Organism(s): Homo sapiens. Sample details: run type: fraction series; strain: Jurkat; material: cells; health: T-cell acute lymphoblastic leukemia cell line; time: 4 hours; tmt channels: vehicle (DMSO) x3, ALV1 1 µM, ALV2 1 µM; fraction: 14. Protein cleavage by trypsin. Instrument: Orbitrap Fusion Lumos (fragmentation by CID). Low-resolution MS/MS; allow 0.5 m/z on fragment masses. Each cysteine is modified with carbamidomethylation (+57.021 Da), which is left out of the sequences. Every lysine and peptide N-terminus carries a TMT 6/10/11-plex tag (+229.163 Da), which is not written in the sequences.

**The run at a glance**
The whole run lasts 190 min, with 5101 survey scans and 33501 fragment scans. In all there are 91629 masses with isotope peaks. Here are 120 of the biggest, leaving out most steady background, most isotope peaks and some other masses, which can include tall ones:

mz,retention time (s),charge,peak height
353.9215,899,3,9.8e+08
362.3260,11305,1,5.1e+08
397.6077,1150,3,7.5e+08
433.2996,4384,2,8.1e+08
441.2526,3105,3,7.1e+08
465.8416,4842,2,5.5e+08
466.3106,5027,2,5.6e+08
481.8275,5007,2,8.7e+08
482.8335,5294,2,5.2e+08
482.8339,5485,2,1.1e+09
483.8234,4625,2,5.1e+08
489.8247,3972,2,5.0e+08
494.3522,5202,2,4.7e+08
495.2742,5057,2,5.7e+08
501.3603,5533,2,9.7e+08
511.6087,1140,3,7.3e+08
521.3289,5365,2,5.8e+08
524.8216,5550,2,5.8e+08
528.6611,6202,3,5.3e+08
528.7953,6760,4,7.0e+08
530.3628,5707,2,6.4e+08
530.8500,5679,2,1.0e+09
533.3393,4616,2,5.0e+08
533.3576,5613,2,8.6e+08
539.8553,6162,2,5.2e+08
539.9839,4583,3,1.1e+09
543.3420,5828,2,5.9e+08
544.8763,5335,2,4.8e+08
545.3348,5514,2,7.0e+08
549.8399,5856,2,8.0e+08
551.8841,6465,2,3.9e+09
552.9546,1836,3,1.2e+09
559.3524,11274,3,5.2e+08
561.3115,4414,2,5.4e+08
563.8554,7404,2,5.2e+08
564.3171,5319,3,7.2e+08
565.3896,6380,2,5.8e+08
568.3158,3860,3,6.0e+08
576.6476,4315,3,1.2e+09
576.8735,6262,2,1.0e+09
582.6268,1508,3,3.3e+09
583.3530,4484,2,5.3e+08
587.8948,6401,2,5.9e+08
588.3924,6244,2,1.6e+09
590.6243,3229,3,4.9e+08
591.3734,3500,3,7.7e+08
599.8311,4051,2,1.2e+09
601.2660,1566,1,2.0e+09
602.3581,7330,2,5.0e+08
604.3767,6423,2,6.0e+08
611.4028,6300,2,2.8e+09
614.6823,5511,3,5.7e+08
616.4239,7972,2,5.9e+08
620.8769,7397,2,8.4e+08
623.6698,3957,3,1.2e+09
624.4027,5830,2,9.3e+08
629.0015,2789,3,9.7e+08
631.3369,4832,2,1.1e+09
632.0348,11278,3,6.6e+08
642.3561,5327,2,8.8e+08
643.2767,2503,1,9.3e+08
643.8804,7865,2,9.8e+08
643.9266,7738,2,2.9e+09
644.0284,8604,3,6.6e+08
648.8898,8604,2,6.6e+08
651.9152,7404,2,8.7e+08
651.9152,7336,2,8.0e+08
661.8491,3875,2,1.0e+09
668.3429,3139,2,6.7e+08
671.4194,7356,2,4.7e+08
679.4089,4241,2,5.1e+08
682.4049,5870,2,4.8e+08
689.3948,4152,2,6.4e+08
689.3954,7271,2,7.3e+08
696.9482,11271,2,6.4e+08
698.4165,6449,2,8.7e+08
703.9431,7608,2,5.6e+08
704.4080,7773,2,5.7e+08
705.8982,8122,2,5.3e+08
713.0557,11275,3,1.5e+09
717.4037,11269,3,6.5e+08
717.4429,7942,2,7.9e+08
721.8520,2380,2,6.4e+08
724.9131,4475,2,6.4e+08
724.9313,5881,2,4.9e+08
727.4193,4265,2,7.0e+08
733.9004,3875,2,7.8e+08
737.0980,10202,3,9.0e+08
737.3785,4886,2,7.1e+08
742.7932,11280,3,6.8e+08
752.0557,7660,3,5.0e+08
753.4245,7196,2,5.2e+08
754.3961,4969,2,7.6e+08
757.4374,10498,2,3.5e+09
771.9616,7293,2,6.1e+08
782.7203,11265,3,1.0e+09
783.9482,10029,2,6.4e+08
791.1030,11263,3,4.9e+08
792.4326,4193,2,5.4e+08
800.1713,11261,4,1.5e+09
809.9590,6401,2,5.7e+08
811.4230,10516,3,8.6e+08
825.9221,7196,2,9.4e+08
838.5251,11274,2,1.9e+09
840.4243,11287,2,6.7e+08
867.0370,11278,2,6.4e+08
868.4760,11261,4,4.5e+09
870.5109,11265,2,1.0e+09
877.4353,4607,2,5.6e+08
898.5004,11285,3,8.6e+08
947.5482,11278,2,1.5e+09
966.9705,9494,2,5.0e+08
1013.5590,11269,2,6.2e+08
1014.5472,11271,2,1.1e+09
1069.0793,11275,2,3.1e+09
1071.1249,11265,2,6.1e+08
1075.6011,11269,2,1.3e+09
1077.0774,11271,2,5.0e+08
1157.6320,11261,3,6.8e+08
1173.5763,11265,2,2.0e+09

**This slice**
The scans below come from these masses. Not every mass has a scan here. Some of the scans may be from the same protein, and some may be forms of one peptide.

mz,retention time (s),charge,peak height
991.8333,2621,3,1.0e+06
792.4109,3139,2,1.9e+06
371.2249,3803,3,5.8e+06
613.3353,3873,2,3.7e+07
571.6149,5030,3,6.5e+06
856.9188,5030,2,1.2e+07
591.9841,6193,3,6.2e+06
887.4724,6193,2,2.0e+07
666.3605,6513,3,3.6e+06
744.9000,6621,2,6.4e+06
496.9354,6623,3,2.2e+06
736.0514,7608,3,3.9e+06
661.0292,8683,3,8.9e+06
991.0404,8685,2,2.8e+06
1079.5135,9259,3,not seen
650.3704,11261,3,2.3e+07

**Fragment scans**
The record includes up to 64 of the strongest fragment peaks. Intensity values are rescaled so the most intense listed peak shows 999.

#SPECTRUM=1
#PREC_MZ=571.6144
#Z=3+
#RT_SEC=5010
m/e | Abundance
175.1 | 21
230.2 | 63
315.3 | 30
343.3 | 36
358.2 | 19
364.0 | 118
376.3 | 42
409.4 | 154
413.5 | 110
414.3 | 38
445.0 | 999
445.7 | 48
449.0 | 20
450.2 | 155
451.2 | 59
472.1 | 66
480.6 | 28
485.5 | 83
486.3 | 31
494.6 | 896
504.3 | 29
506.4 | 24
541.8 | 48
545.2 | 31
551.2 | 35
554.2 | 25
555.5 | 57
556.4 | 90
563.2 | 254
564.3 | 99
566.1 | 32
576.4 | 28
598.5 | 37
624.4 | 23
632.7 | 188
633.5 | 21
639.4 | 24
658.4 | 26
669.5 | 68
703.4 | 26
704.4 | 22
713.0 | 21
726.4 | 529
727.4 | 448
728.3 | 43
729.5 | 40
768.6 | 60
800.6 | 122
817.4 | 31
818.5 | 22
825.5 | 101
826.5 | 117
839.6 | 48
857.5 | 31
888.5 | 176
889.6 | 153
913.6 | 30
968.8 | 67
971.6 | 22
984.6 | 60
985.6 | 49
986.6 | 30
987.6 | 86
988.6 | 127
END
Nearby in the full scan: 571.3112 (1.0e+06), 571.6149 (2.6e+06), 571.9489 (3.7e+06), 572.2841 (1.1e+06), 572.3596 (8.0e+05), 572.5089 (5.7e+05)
Peptide call: CLAENAVYLCDR
Assignment confidence: very strong
From: Ubiquitin carboxyl-terminal hydrolase 9X (USP9X, Q93008) (or a close relative)
Fragment annotation: 175.1 is y1, 364.0 is y5++, 409.4 is b5++, 413.5 is y6++, 445.0 is b6++, 450.2 is y3, 451.2 is y3 M+1, 485.5 is b7-H2O++, 494.6 is b7++, 556.4 is b3-H2O, 563.2 is y4, 564.3 is y4 M+1, 632.7 is b9++, 703.4 is b4, 726.4 is y5, 817.4 is b5, 825.5 is y6, 888.5 is b6, 987.6 is b7

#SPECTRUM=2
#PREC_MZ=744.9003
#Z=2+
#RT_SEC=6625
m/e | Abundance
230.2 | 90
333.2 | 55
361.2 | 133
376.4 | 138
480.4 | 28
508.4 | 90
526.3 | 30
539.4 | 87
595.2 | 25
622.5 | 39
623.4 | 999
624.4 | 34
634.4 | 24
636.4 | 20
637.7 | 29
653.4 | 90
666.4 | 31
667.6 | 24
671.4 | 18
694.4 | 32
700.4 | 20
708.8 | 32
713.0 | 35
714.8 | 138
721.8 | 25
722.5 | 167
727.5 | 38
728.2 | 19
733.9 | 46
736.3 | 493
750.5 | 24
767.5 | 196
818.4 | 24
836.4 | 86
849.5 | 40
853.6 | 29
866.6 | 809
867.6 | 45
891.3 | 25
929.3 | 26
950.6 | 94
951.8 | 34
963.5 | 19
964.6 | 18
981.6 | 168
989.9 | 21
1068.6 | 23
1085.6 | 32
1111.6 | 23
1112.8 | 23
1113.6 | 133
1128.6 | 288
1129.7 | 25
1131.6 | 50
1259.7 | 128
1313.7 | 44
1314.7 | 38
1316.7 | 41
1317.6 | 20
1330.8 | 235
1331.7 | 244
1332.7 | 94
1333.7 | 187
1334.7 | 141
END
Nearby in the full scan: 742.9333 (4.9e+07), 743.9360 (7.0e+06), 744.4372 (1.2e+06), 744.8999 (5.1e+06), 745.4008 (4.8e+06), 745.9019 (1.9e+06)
Peptide call: MFDVNNYK
Assignment confidence: very strong
From: Transcription termination factor 1 (TTF1, Q15361)
Fragment annotation: 333.2 is a1, 361.2 is b1, 376.4 is y1, 480.4 is a2, 508.4 is b2, 539.4 is y2, 623.4 is b3, 624.4 is b3 M+1, 636.4 is y3-NH3, 653.4 is y3, 694.4 is a4, 722.5 is b4, 736.3 is prec-H2O++, 750.5 is y4-NH3, 767.5 is y4, 818.4 is b5-H2O, 836.4 is b5, 849.5 is y5-NH3, 866.6 is y5, 867.6 is y5 M+1, 950.6 is b6, 963.5 is y6-H2O, 981.6 is y6, 1085.6 is a7, 1111.6 is y7-NH3, 1113.6 is b7, 1128.6 is y7, 1129.7 is y7 M+1

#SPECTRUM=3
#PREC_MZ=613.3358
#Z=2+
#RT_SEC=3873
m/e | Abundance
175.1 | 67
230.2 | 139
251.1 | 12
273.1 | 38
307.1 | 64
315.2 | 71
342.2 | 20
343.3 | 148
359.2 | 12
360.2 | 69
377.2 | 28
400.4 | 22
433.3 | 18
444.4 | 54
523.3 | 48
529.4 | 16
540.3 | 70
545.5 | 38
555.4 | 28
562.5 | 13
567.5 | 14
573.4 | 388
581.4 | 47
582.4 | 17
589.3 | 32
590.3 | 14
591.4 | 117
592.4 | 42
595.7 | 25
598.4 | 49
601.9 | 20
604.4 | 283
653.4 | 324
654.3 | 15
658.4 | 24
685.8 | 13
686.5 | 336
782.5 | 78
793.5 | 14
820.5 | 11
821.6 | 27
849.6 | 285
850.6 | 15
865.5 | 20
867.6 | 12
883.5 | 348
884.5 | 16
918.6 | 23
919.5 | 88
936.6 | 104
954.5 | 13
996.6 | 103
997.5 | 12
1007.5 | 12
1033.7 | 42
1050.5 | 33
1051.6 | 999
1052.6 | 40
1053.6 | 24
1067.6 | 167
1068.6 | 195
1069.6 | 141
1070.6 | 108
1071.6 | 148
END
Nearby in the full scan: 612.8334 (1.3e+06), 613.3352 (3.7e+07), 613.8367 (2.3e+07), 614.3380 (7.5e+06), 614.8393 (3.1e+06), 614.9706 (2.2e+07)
Peptide call: LTEIYSDR
Assignment confidence: very strong
From: E3 ubiquitin-protein ligase TRIM33 (TRIM33, Q9UPN9)
Fragment annotation: 175.1 is y1, 273.1 is y2-NH3, 315.2 is a1, 343.3 is b1, 360.2 is y3-NH3, 377.2 is y3, 444.4 is b2, 523.3 is y4-NH3, 540.3 is y4, 545.5 is a3, 555.4 is b3-H2O, 573.4 is b3, 604.4 is prec-H2O++, 653.4 is y5, 654.3 is y5 M+1, 658.4 is a4, 686.5 is b4, 782.5 is y6, 821.6 is a5, 849.6 is b5, 850.6 is b5 M+1, 883.5 is y7, 884.5 is y7 M+1, 918.6 is b6-H2O, 919.5 is b6-NH3, 936.6 is b6, 1033.7 is b7-H2O, 1051.6 is b7, 1052.6 is b7 M+1

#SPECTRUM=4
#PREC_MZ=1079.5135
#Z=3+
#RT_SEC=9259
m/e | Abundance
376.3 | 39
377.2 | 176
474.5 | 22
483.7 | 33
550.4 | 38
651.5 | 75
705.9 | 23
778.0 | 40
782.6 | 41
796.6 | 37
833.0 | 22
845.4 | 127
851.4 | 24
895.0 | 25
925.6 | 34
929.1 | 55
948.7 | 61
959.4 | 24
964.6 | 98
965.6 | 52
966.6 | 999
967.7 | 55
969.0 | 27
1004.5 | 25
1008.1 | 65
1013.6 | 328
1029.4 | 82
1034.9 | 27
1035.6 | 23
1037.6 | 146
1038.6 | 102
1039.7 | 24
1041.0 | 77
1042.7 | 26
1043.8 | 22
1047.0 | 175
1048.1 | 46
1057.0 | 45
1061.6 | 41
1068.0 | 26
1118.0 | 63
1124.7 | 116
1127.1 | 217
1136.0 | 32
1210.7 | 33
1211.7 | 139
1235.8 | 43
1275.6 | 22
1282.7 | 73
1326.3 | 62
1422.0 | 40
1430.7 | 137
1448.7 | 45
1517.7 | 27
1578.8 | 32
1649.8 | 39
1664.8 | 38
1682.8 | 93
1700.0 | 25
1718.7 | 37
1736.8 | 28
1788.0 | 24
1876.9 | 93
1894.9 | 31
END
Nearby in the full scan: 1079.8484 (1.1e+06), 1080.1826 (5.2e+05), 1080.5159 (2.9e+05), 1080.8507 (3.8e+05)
Peptide call: FPPPQELS[Phospho]QDSFGSQASSAPSMTSSK
Assignment confidence: strong
From: AT-rich interactive domain-containing protein 1A (ARID1A, O14497)
Fragment annotation: 376.3 is y1, 377.2 is b1, 550.4 is y3, 651.5 is y4, 705.9 is y12++, 778.0 is y14++, 782.6 is y5, 796.6 is b5, 895.0 is y16++, 925.6 is b6, 929.1 is b15-H3PO4++, 964.6 is b16-H3PO4++, 966.6 is y7, 967.7 is y7 M+1, 969.0 is b15-H2O++, 1004.5 is b16-H2O++, 1013.6 is b16++, 1037.6 is y8, 1047.0 is prec-H3PO4+++, 1057.0 is b17++, 1124.7 is y9, 1127.1 is b19-H2O++, 1211.7 is y10, 1235.8 is b9-H3PO4, 1282.7 is y11, 1430.7 is y25++ or b10-H2O, 1448.7 is b10, 1517.7 is b11-H2O, 1664.8 is b12-H2O, 1682.8 is b12

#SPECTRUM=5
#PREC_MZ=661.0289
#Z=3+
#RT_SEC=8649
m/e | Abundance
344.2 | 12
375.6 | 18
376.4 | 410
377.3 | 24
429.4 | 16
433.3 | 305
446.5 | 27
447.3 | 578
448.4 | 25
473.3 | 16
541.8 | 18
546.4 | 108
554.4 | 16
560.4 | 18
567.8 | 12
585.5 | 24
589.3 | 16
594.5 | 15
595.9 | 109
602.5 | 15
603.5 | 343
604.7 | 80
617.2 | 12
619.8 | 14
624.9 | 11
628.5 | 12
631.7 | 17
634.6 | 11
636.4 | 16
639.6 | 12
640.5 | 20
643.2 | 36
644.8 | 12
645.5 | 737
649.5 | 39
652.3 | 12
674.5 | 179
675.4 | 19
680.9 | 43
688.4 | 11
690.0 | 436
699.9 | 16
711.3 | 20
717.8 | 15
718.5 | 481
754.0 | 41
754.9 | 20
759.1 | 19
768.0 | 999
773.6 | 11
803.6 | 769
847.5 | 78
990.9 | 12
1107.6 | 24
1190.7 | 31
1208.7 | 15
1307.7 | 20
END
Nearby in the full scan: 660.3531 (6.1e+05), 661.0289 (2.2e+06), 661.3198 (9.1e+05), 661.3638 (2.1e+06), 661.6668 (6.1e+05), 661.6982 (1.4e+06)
Peptide call: ELDMEPYTVAGVAK
Assignment confidence: very strong
From: Ubiquitin carboxyl-terminal hydrolase 9X (USP9X, Q93008)
Fragment annotation: 376.4 is y1, 377.3 is y1 M+1, 447.3 is y2, 448.4 is y2 M+1, 546.4 is y3, 585.5 is y4-H2O, 595.9 is b8-H2O++, 603.5 is y4, 645.5 is b9-H2O++, 674.5 is y5, 675.4 is y5 M+1, 680.9 is b10-H2O++, 690.0 is b10++, 718.5 is b11++ or b4, 768.0 is b12++, 803.6 is b13++, 847.5 is b5, 1107.6 is b7, 1190.7 is b8-H2O, 1208.7 is b8, 1307.7 is b9

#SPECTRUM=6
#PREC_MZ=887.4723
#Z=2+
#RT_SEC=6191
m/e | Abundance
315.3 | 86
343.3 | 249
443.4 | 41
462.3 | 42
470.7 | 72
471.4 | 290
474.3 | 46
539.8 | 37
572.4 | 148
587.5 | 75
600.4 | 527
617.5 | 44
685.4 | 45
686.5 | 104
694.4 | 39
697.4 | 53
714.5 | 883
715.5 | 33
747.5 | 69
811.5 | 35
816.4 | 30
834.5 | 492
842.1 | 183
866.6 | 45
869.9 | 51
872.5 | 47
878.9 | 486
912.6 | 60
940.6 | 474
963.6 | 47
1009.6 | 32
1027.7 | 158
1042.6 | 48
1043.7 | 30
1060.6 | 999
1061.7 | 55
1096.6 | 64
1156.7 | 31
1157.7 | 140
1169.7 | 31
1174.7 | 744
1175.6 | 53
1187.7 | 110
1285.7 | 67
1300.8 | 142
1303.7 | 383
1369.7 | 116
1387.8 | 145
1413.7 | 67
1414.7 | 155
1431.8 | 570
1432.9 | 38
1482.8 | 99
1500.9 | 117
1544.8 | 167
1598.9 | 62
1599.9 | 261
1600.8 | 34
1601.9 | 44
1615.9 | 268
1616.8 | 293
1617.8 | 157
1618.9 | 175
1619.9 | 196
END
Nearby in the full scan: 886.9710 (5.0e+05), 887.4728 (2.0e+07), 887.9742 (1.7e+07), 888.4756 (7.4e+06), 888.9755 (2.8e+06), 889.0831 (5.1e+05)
Peptide call: LQENPESCLSIVR
Assignment confidence: very strong
From: Transcription termination factor 1 (TTF1, Q15361)
Fragment annotation: 315.3 is a1, 343.3 is b1, 443.4 is a2, 471.4 is b2, 474.3 is y4, 572.4 is a3, 587.5 is y5, 600.4 is b3, 686.5 is a4, 697.4 is b4-NH3, 714.5 is b4, 715.5 is b4 M+1, 747.5 is y6, 811.5 is b5, 816.4 is y7-H2O, 834.5 is y7, 878.9 is prec-H2O++, 912.6 is a6, 940.6 is b6, 963.6 is y8, 1009.6 is b7-H2O, 1027.7 is b7, 1042.6 is y9-H2O, 1060.6 is y9, 1061.7 is y9 M+1, 1156.7 is y10-H2O, 1157.7 is y10-NH3, 1169.7 is b8-H2O, 1174.7 is y10, 1175.6 is y10 M+1, 1187.7 is b8, 1285.7 is y11-H2O, 1300.8 is b9, 1303.7 is y11, 1369.7 is b10-H2O, 1387.8 is b10, 1413.7 is y12-H2O, 1414.7 is y12-NH3, 1431.8 is y12, 1432.9 is y12 M+1, 1482.8 is b11-H2O, 1500.9 is b11, 1599.9 is b12, 1600.8 is b12 M+1

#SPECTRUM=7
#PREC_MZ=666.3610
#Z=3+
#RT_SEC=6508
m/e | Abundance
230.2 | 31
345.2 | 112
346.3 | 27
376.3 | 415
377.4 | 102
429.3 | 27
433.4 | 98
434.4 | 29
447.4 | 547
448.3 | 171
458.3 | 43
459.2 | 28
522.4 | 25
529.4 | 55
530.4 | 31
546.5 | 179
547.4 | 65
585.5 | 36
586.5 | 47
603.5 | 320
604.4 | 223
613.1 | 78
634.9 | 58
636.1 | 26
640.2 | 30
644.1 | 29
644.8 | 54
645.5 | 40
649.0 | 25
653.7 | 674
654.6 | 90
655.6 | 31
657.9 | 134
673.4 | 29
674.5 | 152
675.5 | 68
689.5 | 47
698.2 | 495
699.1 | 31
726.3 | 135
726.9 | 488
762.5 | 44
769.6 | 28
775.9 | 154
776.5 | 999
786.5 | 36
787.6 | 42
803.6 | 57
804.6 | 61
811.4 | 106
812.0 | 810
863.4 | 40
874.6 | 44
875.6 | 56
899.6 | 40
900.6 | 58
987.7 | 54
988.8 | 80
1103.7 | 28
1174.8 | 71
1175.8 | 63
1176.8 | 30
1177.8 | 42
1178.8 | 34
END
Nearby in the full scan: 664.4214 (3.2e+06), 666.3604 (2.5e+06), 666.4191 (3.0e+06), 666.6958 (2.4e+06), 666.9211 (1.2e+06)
Compared with scan 5, this peptide measures about 16.00 Da heavier. Recurring here: that scan's y1, y2, y3, y4 and y5. Shifted by that mass, divided by the ion's charge: that scan's b5 to 863.4, b10++ to 698.2, b12++ to 775.9.
Peptide call: ELDM[Oxidation]EPYTVAGVAK
Assignment confidence: very strong
From: Ubiquitin carboxyl-terminal hydrolase 9X (USP9X, Q93008)
Fragment annotation: 376.3 is y1, 377.4 is y1 M+1, 447.4 is y2, 448.3 is y2 M+1, 529.4 is y3-NH3, 546.5 is y3, 547.4 is y3 M+1, 585.5 is y4-H2O, 586.5 is y4-NH3, 603.5 is y4, 653.7 is b9-H2O++, 674.5 is y5, 675.5 is y5 M+1, 698.2 is b10++, 726.3 is b11++, 775.9 is b12++, 863.4 is b5, 874.6 is y7

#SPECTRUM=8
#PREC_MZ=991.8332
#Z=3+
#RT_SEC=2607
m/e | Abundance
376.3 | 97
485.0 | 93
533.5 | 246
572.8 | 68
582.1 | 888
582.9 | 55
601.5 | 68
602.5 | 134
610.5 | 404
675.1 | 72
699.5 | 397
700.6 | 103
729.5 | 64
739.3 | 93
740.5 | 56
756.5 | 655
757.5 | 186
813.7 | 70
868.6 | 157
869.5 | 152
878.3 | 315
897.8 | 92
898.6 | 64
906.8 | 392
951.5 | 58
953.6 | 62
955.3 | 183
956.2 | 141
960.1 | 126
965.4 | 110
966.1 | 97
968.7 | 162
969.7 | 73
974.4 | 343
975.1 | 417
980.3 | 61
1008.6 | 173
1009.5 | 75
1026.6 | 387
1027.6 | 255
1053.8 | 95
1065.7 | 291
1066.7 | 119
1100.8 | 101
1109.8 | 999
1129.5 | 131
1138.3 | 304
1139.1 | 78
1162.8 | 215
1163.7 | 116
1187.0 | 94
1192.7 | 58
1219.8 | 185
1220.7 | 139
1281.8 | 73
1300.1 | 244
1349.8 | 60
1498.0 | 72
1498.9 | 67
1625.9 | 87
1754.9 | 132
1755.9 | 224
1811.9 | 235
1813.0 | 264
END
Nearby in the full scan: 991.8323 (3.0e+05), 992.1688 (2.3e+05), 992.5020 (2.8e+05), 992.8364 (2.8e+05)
Peptide call: HVTTAEGTPGTTDQEGPPPDGPPEK
Assignment confidence: very strong
From: AT-rich interactive domain-containing protein 1A (ARID1A, O14497)
Fragment annotation: 376.3 is y1, 485.0 is y7++, 533.5 is y8++, 582.1 is y9++, 602.5 is y3, 610.5 is y10++, 675.1 is y11++, 699.5 is y4, 700.6 is y4 M+1, 739.3 is y12++ or b5, 756.5 is y5, 757.5 is y5 M+1, 813.7 is b14++, 868.6 is b6, 878.3 is b15++, 897.8 is y15++ or b16-H2O++, 906.8 is b16++, 951.5 is y7-NH3, 955.3 is b17++, 968.7 is y7, 969.7 is y7 M+1, 974.4 is y17++, 1008.6 is b8-H2O, 1009.5 is b8-H2O M+1, 1026.6 is b8, 1027.6 is b8 M+1, 1053.8 is y19++, 1065.7 is y8, 1066.7 is y8 M+1, 1100.8 is b20-H2O++, 1109.8 is b20++, 1138.3 is b21++, 1162.8 is y9, 1163.7 is y9 M+1, 1187.0 is b22++, 1219.8 is y10, 1220.7 is y10 M+1, 1281.8 is b11, 1498.0 is b13, 1498.9 is b13 M+1, 1625.9 is b14, 1754.9 is b15, 1811.9 is b16, 1813.0 is b16 M+1

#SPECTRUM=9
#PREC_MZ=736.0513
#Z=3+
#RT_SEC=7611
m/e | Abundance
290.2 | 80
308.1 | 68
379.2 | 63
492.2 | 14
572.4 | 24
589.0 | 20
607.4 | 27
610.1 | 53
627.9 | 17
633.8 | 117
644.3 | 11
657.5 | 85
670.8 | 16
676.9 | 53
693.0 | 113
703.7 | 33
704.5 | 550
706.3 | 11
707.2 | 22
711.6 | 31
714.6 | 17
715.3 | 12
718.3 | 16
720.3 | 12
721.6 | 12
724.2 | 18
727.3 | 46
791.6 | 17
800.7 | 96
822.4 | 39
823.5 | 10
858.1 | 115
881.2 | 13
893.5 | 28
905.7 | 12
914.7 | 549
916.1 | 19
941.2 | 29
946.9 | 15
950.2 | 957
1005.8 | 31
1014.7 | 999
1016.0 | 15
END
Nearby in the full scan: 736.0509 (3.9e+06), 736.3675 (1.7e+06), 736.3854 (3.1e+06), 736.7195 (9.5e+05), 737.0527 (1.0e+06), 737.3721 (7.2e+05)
Peptide call: QLIIVHGPPEASQDLAEC
Assignment confidence: strong
From: Cleavage and polyadenylation specificity factor subunit 2 (CPSF2, Q9P2I0)
Fragment annotation: 290.2 is y2-H2O, 308.1 is y2, 379.2 is y3, 607.4 is y5, 657.5 is b10++, 693.0 is b11++, 800.7 is b13++, 822.4 is y7, 823.5 is y7 M+1, 858.1 is b14++, 893.5 is y8, 914.7 is b15++, 941.2 is b16-H2O++, 950.2 is b16++, 1005.8 is b17-H2O++, 1014.7 is b17++

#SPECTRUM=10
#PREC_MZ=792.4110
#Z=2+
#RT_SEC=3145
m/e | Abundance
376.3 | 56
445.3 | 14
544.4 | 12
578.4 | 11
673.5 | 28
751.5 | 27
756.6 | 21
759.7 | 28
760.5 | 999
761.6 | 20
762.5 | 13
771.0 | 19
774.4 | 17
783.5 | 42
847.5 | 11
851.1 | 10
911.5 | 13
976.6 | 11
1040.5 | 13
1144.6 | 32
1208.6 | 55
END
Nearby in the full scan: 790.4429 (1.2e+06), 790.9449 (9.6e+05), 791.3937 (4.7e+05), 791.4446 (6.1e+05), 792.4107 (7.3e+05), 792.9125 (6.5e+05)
Peptide call: SQVEWM[Oxidation]SDK
Assignment confidence: strong
From: Cleavage and polyadenylation specificity factor subunit 2 (CPSF2, Q9P2I0)
Fragment annotation: 376.3 is y1, 445.3 is b2, 544.4 is b3, 578.4 is y3, 673.5 is b4, 783.5 is prec-H2O++, 1208.6 is b8

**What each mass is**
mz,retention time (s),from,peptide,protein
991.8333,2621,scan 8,HVTTAEGTPGTTDQEGPPPDGPPEK,ARID1A
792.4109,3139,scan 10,SQVEWM[Oxidation]SDK,CPSF2
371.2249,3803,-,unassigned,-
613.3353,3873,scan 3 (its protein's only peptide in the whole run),LTEIYSDR,TRIM33 (rests on one peptide)
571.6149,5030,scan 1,CLAENAVYLCDR,USP9X (or a close relative)
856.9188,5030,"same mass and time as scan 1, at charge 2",CLAENAVYLCDR,USP9X (or a close relative)
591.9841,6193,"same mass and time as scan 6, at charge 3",LQENPESCLSIVR,TTF1
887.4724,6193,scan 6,LQENPESCLSIVR,TTF1
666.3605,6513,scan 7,ELDM[Oxidation]EPYTVAGVAK,USP9X
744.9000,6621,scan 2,MFDVNNYK,TTF1
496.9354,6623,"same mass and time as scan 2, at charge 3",MFDVNNYK,TTF1
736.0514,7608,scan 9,QLIIVHGPPEASQDLAEC,CPSF2
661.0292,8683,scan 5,ELDMEPYTVAGVAK,USP9X
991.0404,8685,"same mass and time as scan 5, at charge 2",ELDMEPYTVAGVAK,USP9X
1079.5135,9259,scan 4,FPPPQELS[Phospho]QDSFGSQASSAPSMTSSK,ARID1A
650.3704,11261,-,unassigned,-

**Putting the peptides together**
- Scans 1, 5 and 7: 2 peptides of Ubiquitin carboxyl-terminal hydrolase 9X (USP9X, Q93008). These scans cover residues 683-694 and 1821-1834 of its 2554 residues. 1 of the peptides could also come from a close relative.
- Scans 2 and 6: 2 peptides of Transcription termination factor 1 (TTF1, Q15361). These scans cover residues 610-617 and 701-713 of its 905 residues.
- Scans 4 and 8: 2 peptides of AT-rich interactive domain-containing protein 1A (ARID1A, O14497). These scans cover residues 597-622 and 1881-1905 of its 2285 residues.
- Scans 9 and 10: 2 peptides of Cleavage and polyadenylation specificity factor subunit 2 (CPSF2, Q9P2I0). These scans cover residues 282-290 and 560-577 of its 782 residues.